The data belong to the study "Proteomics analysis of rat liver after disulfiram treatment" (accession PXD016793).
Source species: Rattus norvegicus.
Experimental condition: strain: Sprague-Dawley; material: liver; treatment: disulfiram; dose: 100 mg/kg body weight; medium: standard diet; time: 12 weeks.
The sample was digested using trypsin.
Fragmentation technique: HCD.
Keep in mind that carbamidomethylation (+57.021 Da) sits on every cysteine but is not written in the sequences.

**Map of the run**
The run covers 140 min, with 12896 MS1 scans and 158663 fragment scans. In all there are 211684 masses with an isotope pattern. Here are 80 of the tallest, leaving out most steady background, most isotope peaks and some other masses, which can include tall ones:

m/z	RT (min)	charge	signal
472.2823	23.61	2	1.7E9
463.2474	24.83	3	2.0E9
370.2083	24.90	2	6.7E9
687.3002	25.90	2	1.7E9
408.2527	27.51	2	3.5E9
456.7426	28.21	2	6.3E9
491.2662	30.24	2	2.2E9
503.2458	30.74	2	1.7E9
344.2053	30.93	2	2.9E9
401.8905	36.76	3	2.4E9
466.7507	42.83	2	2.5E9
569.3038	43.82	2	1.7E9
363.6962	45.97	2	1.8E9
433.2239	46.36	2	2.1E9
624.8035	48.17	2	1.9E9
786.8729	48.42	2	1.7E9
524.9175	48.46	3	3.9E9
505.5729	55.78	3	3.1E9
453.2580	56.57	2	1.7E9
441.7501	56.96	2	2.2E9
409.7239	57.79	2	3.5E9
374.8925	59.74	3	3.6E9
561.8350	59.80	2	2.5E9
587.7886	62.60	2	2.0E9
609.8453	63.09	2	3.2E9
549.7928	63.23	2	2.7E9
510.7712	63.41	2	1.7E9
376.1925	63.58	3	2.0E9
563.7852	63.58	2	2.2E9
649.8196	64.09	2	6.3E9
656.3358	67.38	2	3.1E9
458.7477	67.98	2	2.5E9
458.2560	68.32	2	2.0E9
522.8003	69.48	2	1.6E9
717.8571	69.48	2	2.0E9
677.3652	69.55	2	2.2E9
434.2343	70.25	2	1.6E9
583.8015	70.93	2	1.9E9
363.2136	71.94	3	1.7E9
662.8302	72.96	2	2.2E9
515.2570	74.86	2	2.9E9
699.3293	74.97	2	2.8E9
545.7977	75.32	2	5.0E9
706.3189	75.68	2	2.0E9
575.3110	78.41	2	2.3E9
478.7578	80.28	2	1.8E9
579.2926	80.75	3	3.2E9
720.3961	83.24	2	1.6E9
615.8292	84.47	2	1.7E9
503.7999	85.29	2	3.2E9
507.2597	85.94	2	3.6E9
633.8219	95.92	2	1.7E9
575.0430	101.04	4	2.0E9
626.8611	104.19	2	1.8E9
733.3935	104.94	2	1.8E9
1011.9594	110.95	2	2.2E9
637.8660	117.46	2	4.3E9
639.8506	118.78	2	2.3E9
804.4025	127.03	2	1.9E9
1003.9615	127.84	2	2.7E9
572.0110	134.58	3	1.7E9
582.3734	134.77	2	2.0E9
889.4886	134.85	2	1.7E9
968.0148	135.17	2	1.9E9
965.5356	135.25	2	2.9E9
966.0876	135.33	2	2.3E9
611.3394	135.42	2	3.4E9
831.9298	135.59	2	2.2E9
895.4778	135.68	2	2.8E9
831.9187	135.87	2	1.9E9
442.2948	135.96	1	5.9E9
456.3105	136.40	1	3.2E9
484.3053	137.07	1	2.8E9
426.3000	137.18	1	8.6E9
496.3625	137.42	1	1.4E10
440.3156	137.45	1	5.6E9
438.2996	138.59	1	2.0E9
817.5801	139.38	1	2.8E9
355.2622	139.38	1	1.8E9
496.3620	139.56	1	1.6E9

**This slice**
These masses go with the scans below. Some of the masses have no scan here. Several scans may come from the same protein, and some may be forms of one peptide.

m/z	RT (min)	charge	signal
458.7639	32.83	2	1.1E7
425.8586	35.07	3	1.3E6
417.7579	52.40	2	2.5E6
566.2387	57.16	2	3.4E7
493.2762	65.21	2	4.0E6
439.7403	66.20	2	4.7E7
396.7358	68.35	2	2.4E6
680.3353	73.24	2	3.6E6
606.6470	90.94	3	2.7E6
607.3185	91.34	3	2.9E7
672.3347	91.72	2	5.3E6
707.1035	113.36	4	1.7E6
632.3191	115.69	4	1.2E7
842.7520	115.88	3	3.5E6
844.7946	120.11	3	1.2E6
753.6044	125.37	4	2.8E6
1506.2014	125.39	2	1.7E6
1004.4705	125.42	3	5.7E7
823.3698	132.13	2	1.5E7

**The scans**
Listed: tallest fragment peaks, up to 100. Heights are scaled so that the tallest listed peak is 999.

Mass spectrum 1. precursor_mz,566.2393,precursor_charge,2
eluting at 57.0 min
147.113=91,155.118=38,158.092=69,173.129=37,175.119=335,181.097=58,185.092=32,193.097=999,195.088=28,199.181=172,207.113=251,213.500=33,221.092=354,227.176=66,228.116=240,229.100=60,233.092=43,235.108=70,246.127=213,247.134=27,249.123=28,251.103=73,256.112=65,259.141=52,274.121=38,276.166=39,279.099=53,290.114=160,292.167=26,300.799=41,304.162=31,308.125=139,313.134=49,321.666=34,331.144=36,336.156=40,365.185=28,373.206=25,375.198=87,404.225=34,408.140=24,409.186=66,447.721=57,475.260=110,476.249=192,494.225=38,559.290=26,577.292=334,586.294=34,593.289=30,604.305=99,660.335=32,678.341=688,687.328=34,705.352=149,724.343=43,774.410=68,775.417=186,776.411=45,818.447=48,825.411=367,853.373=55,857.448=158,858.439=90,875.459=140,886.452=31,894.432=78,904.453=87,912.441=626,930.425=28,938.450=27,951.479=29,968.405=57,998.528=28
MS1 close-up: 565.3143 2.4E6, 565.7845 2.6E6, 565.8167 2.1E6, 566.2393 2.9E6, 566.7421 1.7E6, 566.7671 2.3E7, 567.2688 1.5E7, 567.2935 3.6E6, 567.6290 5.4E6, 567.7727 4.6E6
Best match: YDEMVESMK [0.90]
Fragment ions: y1 (147.113) | a2 (251.103) | b2 (279.099) | y3 (365.185) | b3 (408.140) | y4 (494.225) | y5 (593.289) | y6 (724.343) | y7 (853.373) | y8 (968.405)
Looks chimeric with: GYSFTTTAER, charge 2, m/z 566.77; its peaks: y1 (175.119) | b2 (221.092) | y2 (304.162) | b3 (308.125) | y3 (375.198) | y4 (476.249) | y5 (577.292) | y6 (678.341) | y7 (825.411) | y8 (912.441)

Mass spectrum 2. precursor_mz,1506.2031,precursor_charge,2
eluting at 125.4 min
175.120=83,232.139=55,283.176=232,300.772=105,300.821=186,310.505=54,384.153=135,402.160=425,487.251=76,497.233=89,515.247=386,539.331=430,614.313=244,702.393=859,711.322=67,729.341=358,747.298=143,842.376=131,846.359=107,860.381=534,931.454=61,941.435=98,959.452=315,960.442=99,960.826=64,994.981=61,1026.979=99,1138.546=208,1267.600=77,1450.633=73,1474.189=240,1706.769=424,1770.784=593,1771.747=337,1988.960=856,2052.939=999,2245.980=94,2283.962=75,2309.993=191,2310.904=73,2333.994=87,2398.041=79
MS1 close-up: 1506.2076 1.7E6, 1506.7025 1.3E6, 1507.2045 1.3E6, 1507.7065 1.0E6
Best match: SGDAAIVDMVPGKPM[+15.9949]CVESFSDYPPLGR [0.90]
Fragment ions: y1 (175.120) | y2 (232.139) | internal PGK (283.176) | b5-H2O (384.153) | b5 (402.160) | a6 (487.251) | b6-H2O (497.233) | b6 (515.247) | y5 (539.331) | b7 (614.313) | y6 (702.393) | b8-H2O (711.322) | b8 (729.341) | b9-H2O (842.376) | b9 (860.381) | a10 (931.454) | b10-H2O (941.435) | b10 (959.452) | y18-CH4SO^2 (994.981) | y18^2 (1026.979) | y10 (1138.546) | y11 (1267.600) | y15 (1770.784) | y18-CH4SO (1988.960) | y18 (2052.939) | b22 (2309.993)

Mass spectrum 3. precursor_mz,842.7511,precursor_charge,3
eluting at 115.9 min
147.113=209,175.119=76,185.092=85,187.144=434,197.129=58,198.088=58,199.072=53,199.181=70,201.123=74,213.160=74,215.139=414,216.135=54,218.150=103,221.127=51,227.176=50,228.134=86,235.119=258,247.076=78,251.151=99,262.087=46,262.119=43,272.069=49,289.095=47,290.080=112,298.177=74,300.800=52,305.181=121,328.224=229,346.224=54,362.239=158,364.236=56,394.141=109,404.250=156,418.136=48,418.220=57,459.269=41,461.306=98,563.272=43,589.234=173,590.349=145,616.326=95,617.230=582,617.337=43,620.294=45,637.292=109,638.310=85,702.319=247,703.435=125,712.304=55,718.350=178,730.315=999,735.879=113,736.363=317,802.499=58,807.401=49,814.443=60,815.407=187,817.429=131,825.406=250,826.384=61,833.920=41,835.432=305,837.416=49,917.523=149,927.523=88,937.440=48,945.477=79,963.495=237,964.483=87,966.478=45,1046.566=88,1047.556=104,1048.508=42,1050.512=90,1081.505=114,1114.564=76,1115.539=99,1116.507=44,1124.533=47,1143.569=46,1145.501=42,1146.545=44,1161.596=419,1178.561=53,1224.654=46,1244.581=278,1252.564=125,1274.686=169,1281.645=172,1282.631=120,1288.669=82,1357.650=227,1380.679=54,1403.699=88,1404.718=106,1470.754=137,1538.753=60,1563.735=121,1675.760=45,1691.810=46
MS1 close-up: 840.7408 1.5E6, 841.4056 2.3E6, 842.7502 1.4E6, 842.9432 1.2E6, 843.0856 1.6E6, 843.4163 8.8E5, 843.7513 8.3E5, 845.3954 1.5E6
Best match: HPSVESVVQCEIDEDVIEVSKK [0.99]
Fragment ions: y1 (147.113) | b2 (235.119) | y3 (362.239) | internal QCE (418.136) | b8^2 (418.220) | y8^2 (459.269) | y4 (461.306) | y5 (590.349) | b6 (637.292) | y6 (703.435) | b7-H2O (718.350) | b7 (736.363) | y7 (802.499) | b8-H2O (817.429) | b8 (835.432) | y14-H2O^2 (837.416) | y8 (917.523) | y16^2 (945.477) | b9 (963.495) | y9 (1046.566) | y10-H2O (1143.569) | y20^2 (1146.545) | y10 (1161.596) | b11 (1252.564) | y11 (1274.686) | y12 (1403.699) | y13 (1563.735) | y14 (1691.810)

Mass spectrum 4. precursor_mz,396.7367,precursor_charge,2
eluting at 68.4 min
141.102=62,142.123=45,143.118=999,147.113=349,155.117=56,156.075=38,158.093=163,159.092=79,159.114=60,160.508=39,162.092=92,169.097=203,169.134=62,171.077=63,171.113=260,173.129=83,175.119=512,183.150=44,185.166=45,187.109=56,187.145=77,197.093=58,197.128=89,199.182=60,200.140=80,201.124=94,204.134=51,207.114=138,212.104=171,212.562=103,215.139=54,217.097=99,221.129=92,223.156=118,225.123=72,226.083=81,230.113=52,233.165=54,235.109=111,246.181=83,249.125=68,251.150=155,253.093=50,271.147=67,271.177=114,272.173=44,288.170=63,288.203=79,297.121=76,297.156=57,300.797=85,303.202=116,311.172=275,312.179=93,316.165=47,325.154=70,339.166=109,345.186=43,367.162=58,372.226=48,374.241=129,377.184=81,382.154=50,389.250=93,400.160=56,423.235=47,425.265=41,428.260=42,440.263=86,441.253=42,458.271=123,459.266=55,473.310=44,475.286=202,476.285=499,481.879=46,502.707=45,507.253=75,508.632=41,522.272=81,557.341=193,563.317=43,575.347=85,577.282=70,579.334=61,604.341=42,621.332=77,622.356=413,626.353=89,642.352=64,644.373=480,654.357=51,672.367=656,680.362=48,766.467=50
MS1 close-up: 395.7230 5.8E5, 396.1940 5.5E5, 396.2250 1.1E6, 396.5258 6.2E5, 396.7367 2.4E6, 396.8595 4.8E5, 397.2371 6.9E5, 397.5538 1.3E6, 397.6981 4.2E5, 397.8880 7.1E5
Best match: GLFTAGVK [0.90]
Fragment ions: a2 (143.118) | y1 (147.113) | b2 (171.113) | internal TAG-H2O (212.104) | internal TAG (230.113) | y2 (246.181) | y3 (303.202) | y4 (374.241) | internal FTAG (377.184) | y5 (475.286) | y6-H2O (604.341) | y6 (622.356)

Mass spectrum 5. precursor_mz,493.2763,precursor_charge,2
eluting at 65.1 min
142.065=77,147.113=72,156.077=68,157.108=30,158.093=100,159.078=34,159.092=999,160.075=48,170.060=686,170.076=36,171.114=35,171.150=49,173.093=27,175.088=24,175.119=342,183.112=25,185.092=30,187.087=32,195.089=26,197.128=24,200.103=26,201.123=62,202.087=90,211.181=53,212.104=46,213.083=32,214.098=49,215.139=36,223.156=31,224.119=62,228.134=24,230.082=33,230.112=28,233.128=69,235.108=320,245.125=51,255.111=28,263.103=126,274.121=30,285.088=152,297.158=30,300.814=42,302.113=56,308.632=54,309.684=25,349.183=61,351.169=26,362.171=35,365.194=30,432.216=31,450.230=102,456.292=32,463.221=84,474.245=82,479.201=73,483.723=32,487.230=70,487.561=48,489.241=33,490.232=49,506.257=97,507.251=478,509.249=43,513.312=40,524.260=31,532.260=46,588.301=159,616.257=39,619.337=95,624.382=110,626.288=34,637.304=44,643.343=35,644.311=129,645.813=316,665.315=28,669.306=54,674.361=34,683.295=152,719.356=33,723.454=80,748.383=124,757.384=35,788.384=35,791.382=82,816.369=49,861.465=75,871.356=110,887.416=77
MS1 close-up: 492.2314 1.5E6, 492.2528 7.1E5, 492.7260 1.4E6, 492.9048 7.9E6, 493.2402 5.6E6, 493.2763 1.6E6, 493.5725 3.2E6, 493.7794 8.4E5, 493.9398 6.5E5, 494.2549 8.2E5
Best match: unassigned
Seems to contain ions of: WDLDRFHGTSSR, charge 3, m/z 492.90; its peaks: y1 (175.119) | b2 (302.113) | y3 (349.183) | y4 (450.230) | y5 (507.251) | y6 (644.311) | y7 (791.382)

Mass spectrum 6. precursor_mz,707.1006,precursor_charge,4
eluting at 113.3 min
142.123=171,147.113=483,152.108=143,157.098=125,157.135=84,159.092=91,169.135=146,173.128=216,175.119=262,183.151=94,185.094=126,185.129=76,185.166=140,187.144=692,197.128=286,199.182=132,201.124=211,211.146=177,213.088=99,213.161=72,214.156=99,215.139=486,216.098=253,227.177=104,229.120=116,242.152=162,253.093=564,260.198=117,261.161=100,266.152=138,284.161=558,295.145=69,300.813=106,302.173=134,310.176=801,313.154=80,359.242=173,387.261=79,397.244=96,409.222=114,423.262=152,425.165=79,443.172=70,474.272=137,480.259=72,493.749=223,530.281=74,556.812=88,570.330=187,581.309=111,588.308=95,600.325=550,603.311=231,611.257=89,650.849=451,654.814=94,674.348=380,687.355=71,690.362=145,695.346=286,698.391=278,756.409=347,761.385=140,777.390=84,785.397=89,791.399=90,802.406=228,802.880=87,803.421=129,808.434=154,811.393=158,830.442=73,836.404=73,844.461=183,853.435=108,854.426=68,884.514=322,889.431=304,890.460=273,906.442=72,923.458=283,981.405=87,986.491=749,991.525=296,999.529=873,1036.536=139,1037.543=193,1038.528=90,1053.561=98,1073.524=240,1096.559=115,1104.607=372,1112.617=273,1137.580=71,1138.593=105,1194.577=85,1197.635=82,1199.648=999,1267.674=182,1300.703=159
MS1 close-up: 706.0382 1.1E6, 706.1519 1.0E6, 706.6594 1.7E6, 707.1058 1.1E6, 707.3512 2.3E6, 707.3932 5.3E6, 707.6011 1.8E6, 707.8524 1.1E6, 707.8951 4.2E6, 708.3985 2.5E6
Best match: HDPNFKPLFPDETTLSPSQAEDLAR [0.99]
Fragment ions: y1 (175.119) | b2 (253.093) | y3 (359.242) | y4 (474.272) | y9^2 (493.749) | b10-H2O^2 (588.308) | y5 (603.311) | b5 (611.257) | y6 (674.348) | y7 (802.406) | b14-H2O^2 (811.393) | b7 (836.404) | y8 (889.431) | y9 (986.491) | y10 (1073.524) | b9 (1096.559)
Looks chimeric with: LTSIDKWFLYK, charge 2, m/z 707.39; its peaks: y1 (147.113) | b2 (215.139) | b3 (302.173) | y2 (310.176) | y3 (423.262) | b5 (530.281) | y4 (570.330) | y5 (756.409) | b7 (844.461) | b8 (991.525) | y7 (999.529) | b9 (1104.607) | y8 (1112.617) | y9 (1199.648) | b10 (1267.674) | y10 (1300.703)

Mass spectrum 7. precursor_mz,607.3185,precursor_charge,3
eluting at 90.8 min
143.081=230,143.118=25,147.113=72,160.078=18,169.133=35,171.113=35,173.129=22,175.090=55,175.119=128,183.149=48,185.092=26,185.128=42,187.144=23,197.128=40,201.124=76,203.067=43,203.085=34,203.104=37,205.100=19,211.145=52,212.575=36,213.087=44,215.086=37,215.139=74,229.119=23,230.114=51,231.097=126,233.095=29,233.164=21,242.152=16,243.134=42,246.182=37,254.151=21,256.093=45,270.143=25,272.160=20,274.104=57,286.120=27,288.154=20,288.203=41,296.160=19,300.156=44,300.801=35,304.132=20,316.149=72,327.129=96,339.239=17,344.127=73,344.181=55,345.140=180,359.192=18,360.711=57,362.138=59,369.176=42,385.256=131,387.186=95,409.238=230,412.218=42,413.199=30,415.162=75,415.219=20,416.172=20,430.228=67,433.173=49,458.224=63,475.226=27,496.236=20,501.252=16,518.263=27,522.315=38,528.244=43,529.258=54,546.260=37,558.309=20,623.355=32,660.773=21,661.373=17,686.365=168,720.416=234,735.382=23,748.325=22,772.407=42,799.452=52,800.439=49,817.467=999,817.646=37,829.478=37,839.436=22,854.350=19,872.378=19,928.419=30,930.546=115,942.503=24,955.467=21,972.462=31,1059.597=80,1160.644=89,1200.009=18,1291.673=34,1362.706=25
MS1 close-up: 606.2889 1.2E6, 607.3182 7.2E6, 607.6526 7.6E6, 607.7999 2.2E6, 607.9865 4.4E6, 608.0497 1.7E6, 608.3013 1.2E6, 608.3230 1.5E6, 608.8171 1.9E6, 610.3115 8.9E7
Best match: AASDIAMTELPPTHPIR [0.99]
Fragment ions: b2 (143.081) | internal AM-CO (175.090) | y1 (175.119) | internal LP-CO (183.149) | internal IA (185.128) | internal DI-CO (201.124) | internal SD (203.067) | internal AM (203.085) | internal TE-CO (203.104) | internal MT-CO (205.100) | internal LP (211.145) | internal TE-H2O (213.087) | internal MT-H2O (215.086) | internal EL-CO (215.139) | internal DI (229.119) | b3 (230.114) | internal TE (231.097) | internal MT (233.095) | internal EL (243.134) | internal ASD-H2O (256.093) | internal ASD (274.104) | internal AMT-H2O (286.120) | y2 (288.203) | internal PPT (296.160) | internal DIA (300.156) | internal AMT (304.132) | internal SDI (316.149) | b4-H2O (327.129) | internal MTE-H2O (344.127) | internal TEL (344.181) | b4 (345.140) | y6^2 (360.711) | internal MTE (362.138) | y3 (385.256) | internal ASDI (387.186) | y7^2 (409.238) | a5 (430.228) | internal AMTE (433.173) | b5 (458.224) | internal MTEL (475.226) | y4 (522.315) | b6 (529.258) | y5 (623.355) | y6 (720.416) | y7-H2O (799.452) | y7-NH3 (800.439) | y7 (817.467) | y15^2 (839.436) | b9-H2O (872.378) | y8 (930.546) | y9 (1059.597) | y10 (1160.644) | y11 (1291.673) | y12 (1362.706)

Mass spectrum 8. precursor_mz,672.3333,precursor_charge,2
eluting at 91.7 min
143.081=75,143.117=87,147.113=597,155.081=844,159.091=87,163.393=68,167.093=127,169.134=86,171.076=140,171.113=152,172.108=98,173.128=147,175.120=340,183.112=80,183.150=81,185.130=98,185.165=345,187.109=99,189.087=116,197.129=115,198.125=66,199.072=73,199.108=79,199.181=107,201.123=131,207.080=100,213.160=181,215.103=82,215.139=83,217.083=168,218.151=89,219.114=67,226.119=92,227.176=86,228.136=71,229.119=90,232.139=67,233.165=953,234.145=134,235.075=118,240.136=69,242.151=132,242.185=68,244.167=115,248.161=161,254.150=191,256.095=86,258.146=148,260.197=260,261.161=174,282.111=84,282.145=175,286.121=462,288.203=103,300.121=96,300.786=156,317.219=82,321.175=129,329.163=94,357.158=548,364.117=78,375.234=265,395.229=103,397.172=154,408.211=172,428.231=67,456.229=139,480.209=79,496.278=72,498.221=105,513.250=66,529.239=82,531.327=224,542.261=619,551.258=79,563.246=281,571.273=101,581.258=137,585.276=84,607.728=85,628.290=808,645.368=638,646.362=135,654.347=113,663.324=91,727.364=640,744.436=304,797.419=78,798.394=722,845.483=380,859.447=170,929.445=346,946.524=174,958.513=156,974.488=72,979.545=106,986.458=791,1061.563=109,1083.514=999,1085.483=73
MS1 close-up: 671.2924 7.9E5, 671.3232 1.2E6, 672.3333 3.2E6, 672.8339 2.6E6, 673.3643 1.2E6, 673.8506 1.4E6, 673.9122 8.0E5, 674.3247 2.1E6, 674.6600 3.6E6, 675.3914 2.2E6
Best match: FLPGMAVGYSSSK [0.90]
Fragment ions: y1 (147.113) | internal AVG (228.136) | a2 (233.165) | y2 (234.145) | b2 (261.161) | internal PGM (286.121) | y3 (321.175) | internal PGMA (357.158) | y4 (408.211) | internal PGMAV (456.229) | internal PGMAVG (513.250) | y11^2 (542.261) | y5 (571.273) | y6 (628.290) | parent-H2O^2 (663.324) | y7 (727.364) | y8 (798.394) | y9 (929.445) | y10 (986.458) | y11 (1083.514)

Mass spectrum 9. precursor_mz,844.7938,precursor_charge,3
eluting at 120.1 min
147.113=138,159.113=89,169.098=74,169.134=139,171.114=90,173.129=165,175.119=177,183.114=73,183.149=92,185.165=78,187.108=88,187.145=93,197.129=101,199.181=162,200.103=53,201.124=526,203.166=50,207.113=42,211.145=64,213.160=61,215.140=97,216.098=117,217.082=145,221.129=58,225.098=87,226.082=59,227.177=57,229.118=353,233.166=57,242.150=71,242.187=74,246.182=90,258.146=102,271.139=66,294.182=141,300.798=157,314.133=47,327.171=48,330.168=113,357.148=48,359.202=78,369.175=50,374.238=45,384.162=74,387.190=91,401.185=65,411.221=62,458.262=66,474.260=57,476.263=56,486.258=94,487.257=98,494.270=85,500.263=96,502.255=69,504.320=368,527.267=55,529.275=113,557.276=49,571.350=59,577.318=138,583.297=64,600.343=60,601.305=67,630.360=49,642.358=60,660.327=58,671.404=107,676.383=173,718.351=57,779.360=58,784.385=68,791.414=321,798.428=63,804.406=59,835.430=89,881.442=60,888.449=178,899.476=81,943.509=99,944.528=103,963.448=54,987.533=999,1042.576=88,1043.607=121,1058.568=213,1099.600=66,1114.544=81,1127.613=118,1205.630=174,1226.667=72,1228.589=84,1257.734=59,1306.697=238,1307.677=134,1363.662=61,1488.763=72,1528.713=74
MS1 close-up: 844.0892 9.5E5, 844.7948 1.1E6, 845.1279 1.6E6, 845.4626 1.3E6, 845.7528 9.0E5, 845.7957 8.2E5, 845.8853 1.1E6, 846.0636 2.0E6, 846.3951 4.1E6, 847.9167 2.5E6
Best match: VETGVLKPGM[+15.9949]VVTFAPVN[+0.9840]VTTEVK [0.55] / VETGVLKP[+15.9949]GMVVTFAPVN[+0.9840]VTTEVK [0.40]
The fragments leave the site open.
Fragment ions (top candidate): y1 (147.113) | a2 (201.124) | b2 (229.118) | y2 (246.182) | internal TGV (258.146) | b3 (330.168) | b4-H2O (369.175) | b4 (387.190) | internal PGM[+15.9949]V (401.185) | internal PVN[+0.9840]V (411.221) | y4-H2O (458.262) | y4 (476.263) | b5 (486.258) | y9^2 (494.270) | y5 (577.318) | internal PGM[+15.9949]VVT (601.305) | y6 (676.383) | y7 (791.414) | y9 (987.533) | y10 (1058.568) | b11 (1127.613) | y11 (1205.630) | b12 (1226.667) | y12 (1306.697)

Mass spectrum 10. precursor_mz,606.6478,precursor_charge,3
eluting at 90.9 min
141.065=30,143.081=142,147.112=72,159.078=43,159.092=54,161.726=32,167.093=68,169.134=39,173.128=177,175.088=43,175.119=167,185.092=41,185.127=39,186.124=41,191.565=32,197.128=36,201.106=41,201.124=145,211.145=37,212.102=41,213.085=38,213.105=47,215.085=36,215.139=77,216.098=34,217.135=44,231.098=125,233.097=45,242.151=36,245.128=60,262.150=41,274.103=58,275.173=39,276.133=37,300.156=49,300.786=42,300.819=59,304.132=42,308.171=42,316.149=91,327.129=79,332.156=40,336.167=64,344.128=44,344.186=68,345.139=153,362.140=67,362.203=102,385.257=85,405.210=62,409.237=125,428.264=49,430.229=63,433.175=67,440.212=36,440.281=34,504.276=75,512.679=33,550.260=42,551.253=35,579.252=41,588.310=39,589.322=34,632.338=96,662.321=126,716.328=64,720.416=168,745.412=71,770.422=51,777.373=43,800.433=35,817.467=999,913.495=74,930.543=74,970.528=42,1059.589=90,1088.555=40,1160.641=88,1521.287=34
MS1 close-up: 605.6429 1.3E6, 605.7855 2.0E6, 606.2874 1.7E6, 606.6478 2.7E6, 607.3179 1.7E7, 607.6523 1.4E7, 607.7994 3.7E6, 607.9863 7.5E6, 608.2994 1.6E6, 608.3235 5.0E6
Compared with scan 7, this peptide measures about 2.01 Da lighter. The peaks in common include scan 7's y1, y3, y6, y7, y7^2, y8, y9 and y10.
Best match: AASD[-18.0106]IAM[+15.9949]TELPPTHPIR [0.50] / AAS[-18.0106]DIAM[+15.9949]TELPPTHPIR [0.20] / AASDIAM[+15.9949]T[-18.0106]ELPPTHPIR [0.10]
The fragments leave the site open.
Fragment ions (top candidate): b2 (143.081) | y1 (175.119) | b3-H2O (212.102) | b4 (327.129) | internal PTH (336.167) | y3 (385.257) | y7^2 (409.237) | b5 (440.212) | y6 (720.416) | y7-NH3 (800.433) | y7 (817.467) | y8 (930.543) | y9 (1059.589) | y10 (1160.641)

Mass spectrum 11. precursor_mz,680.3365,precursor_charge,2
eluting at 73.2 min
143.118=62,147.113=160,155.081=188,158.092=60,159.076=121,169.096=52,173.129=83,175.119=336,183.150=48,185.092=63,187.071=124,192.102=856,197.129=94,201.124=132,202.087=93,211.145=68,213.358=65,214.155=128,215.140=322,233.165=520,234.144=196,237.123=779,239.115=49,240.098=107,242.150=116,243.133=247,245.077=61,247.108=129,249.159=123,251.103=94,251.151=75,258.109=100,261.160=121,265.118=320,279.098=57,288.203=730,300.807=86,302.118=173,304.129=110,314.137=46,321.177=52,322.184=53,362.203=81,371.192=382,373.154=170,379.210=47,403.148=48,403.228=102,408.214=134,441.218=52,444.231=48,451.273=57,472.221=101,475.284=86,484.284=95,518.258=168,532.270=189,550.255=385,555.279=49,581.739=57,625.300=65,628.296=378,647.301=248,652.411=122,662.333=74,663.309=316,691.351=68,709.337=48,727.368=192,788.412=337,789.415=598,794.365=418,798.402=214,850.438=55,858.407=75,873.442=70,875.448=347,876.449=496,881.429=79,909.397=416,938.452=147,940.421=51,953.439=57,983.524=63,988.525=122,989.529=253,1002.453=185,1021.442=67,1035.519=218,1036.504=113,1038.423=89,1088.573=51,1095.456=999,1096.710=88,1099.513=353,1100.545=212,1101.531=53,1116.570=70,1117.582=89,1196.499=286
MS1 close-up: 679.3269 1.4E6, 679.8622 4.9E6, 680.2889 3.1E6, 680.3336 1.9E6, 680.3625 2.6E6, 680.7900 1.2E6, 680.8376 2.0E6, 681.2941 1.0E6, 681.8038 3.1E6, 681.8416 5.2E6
Against scan 8, the neutral mass is about 16.01 Da heavier. The peaks in common include that scan's b2, y1, y2, y3, y4, y6, y7 and y8. Moved by the same mass, divided by the ion's charge: that scan's y10 to 1002.453, y11 to 1099.513, y11^2 to 550.255.
Best match: FLPGM[+15.9949]AVGYSSSK [0.99]
Fragment ions: y1 (147.113) | a2 (233.165) | y2 (234.144) | b2 (261.160) | y3 (321.177) | y4 (408.214) | y11-CH4SO^2 (518.258) | y11^2 (550.255) | y6 (628.296) | y7 (727.368) | y8 (798.402) | y10 (1002.453) | y11-CH4SO (1035.519) | y11 (1099.513)
Looks chimeric with: YTGEDFDEDLR, charge 2, m/z 680.29; its peaks: y1 (175.119) | b2 (265.118) | y2 (288.203) | y3 (403.228) | y4 (532.270) | y5 (647.301) | y6 (794.365) | y7 (909.397) | y9 (1095.456)

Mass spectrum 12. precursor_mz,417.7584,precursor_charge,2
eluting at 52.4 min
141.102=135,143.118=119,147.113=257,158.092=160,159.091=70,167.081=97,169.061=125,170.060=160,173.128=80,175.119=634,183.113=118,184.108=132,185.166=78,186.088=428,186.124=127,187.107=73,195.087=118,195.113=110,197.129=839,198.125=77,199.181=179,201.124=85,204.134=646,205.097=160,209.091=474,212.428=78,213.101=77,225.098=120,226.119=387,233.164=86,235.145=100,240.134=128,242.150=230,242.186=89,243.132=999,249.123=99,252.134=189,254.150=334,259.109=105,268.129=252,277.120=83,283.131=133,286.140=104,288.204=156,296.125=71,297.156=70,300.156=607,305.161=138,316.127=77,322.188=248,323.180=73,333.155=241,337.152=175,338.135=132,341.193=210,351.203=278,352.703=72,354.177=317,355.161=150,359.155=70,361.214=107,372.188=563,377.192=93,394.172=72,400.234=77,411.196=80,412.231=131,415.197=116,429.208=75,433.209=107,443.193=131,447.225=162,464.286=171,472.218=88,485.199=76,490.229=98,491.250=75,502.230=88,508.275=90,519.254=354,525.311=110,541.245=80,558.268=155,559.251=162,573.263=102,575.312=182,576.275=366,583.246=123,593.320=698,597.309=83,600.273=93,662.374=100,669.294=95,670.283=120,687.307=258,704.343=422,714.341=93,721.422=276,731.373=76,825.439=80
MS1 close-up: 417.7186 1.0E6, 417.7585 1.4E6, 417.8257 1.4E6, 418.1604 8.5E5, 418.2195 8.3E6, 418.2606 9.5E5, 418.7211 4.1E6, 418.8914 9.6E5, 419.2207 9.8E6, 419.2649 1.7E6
Best match: LKELFGK [0.99]
Fragment ions: y1 (147.113) | y2-H2O (186.124) | y2-NH3 (187.107) | y2 (204.134) | b2 (242.186) | y3 (351.203) | y6-NH3^2 (352.703) | y6^2 (361.214) | y4 (464.286) | y5-H2O (575.312) | y6 (721.422)

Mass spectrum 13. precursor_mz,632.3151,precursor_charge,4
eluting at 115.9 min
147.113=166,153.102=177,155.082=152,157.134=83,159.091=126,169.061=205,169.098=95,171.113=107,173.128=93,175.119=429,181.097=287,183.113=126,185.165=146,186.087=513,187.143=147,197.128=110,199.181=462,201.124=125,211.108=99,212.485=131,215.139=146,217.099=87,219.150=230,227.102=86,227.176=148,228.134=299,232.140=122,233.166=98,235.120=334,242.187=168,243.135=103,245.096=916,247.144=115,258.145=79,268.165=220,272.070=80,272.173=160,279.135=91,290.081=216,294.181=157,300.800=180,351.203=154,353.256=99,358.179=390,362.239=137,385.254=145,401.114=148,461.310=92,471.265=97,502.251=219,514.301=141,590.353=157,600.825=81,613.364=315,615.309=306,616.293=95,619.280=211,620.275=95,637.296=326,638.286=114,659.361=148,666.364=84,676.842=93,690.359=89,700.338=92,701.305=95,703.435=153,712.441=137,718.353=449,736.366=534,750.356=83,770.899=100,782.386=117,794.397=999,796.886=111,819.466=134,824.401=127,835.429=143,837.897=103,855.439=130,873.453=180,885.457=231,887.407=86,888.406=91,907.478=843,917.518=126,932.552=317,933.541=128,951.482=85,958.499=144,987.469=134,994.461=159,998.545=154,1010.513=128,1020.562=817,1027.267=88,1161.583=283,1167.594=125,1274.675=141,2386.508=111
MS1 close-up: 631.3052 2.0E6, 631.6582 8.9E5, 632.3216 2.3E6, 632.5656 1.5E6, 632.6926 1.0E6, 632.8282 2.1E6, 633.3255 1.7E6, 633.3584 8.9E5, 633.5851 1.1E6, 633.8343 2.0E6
The same neutral mass as scan 3, at another charge and at about the same time. Recurring here: that scan's y1, y3, y4, y5, y6, y8, y10 and y11.
Best match: HPSVESVVQCEIDEDVIEVSKK [0.99]
Fragment ions: y1 (147.113) | b2 (235.120) | y3 (362.239) | y4 (461.310) | y5 (590.353) | b6-H2O (619.280) | b6 (637.296) | y6 (703.435) | b7-H2O (718.353) | b7 (736.366) | y13^2 (782.386) | b8 (835.429) | y14-NH3^2 (837.897) | y8 (917.518) | y10 (1161.583) | y11 (1274.675)

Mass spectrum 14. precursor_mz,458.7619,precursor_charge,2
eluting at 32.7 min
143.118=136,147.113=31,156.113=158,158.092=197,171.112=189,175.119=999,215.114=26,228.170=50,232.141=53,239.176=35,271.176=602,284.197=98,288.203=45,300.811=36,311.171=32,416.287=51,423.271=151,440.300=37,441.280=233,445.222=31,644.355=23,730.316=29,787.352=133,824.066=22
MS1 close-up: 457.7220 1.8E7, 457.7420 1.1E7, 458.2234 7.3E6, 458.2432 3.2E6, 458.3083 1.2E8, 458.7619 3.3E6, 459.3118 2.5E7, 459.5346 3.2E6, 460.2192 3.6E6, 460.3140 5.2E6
Best match: no reliable match

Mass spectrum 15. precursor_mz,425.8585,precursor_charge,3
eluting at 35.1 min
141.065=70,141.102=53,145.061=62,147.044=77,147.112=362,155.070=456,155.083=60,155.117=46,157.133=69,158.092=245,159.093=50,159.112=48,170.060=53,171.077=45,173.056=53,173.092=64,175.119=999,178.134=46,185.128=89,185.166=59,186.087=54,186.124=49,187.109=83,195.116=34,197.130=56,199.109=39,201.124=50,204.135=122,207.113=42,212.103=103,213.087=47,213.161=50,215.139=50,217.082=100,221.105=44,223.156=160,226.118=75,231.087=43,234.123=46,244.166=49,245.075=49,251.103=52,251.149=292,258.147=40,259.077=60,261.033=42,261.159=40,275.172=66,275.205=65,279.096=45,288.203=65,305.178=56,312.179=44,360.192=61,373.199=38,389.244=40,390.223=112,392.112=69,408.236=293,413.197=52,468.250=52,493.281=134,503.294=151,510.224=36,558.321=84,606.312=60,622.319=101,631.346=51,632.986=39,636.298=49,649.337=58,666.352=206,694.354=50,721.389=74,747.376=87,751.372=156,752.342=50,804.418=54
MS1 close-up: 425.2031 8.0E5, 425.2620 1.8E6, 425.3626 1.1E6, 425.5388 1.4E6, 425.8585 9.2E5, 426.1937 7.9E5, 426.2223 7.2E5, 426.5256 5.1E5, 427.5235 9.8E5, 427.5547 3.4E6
Best match: YDEM[+15.9949]VESMKK [0.80]
Fragment ions: y1 (147.112) | y3-NH3^2 (195.116) | a2 (251.103) | y2 (275.205) | b2 (279.096) | y4 (493.281) | y5 (622.319) | y6 (721.389)

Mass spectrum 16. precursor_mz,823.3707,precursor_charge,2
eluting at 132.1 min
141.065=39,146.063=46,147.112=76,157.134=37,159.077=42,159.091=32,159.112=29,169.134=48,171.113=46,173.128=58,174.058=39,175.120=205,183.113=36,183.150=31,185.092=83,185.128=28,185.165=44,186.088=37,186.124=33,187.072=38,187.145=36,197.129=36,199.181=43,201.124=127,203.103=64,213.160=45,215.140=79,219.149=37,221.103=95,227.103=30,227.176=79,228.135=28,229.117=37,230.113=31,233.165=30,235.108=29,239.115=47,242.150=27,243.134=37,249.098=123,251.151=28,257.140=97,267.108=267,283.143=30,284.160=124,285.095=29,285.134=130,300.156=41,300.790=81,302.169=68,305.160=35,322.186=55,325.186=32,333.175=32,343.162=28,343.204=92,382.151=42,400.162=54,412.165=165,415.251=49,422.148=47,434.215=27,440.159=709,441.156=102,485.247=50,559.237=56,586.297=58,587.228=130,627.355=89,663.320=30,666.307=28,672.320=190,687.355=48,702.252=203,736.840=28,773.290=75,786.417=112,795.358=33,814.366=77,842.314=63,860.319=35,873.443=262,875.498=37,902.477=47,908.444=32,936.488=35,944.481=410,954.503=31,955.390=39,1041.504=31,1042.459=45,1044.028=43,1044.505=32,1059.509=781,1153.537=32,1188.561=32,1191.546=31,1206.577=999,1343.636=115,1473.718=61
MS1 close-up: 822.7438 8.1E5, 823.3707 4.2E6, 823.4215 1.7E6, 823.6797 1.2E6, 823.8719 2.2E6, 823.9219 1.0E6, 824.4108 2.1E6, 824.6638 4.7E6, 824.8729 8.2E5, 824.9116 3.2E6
Best match: [+42.0106]-MEHFDASLSTYFR [0.99]
Fragment ions: internal AS-H2O (141.065) | a1 (146.063) | internal AS (159.077) | internal SL-CO (173.128) | b1 (174.058) | y1 (175.120) | internal SL-H2O (183.113) | internal DA (187.072) | internal SL (201.124) | internal EH-CO (239.115) | internal EH-H2O (249.098) | internal HF-CO (257.140) | internal EH (267.108) | internal LST-H2O (284.160) | internal HF (285.134) | internal LST (302.169) | y2-NH3 (305.160) | y2 (322.186) | internal HFD (400.162) | a3 (412.165) | b3-H2O (422.148) | b3 (440.159) | y3 (485.247) | y4 (586.297) | b4 (587.228) | y11-H2O^2 (663.320) | y11^2 (672.320) | b5 (702.252) | y12^2 (736.840) | b6 (773.290) | y6 (786.417) | parent-H2O^2 (814.366) | b7-H2O (842.314) | b7 (860.319) | y7 (873.443) | y8 (944.481) | b8-H2O (955.390) | y9-H2O (1041.504) | y9 (1059.509) | y10-H2O (1188.561) | y10 (1206.577) | y11 (1343.636)

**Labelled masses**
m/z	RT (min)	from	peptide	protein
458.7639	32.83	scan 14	not assigned	-
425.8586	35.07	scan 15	YDEM[+15.9949]VESMKK (uncertain)	Ywhae, if the peptide is right
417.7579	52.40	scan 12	LKELFGK	Pabpc1
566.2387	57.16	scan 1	YDEMVESMK	Ywhae
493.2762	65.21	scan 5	not assigned	-
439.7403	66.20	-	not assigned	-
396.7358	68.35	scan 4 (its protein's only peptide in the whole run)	GLFTAGVK	Tamm41 (rests on one peptide)
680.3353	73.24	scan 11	FLPGM[+15.9949]AVGYSSSK	Srm
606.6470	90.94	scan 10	AASD[-18.0106]IAM[+15.9949]TELPPTHPIR (uncertain)	Ywhae, if the peptide is right
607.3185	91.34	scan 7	AASDIAMTELPPTHPIR	Ywhae
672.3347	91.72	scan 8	FLPGMAVGYSSSK	Srm
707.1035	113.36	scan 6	HDPNFKPLFPDETTLSPSQAEDLAR	Susd2
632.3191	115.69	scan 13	HPSVESVVQCEIDEDVIEVSKK	Srm
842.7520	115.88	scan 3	HPSVESVVQCEIDEDVIEVSKK	Srm
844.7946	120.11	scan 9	VETGVLKPGM[+15.9949]VVTFAPVN[+0.9840]VTTEVK (site uncertain)	Eef1a1
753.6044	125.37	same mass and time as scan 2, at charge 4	SGDAAIVDMVPGKPM[+15.9949]CVESFSDYPPLGR	Eef1a1
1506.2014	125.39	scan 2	SGDAAIVDMVPGKPM[+15.9949]CVESFSDYPPLGR	Eef1a1
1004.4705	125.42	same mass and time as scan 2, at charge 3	SGDAAIVDMVPGKPM[+15.9949]CVESFSDYPPLGR	Eef1a1
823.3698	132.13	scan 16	[+42.0106]-MEHFDASLSTYFR	Elovl5

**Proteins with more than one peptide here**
- Scans 1 and 7: 2 peptides of 14-3-3 protein epsilon (Ywhae, P62260). These scans cover residues 20-28 and 154-170 of its 255 residues. Scans 10 and 15 may belong here too.
- Scans 2 and 9: 2 peptides of Elongation factor 1-alpha 1 (Eef1a1, P62630). These scans cover residues 267-290 and 396-423 of its 462 residues.
- Scans 3, 8, 11 and 13: 2 peptides of Spermidine synthase (Srm, M0RCX8). These scans cover residues 114-148 of its 321 residues.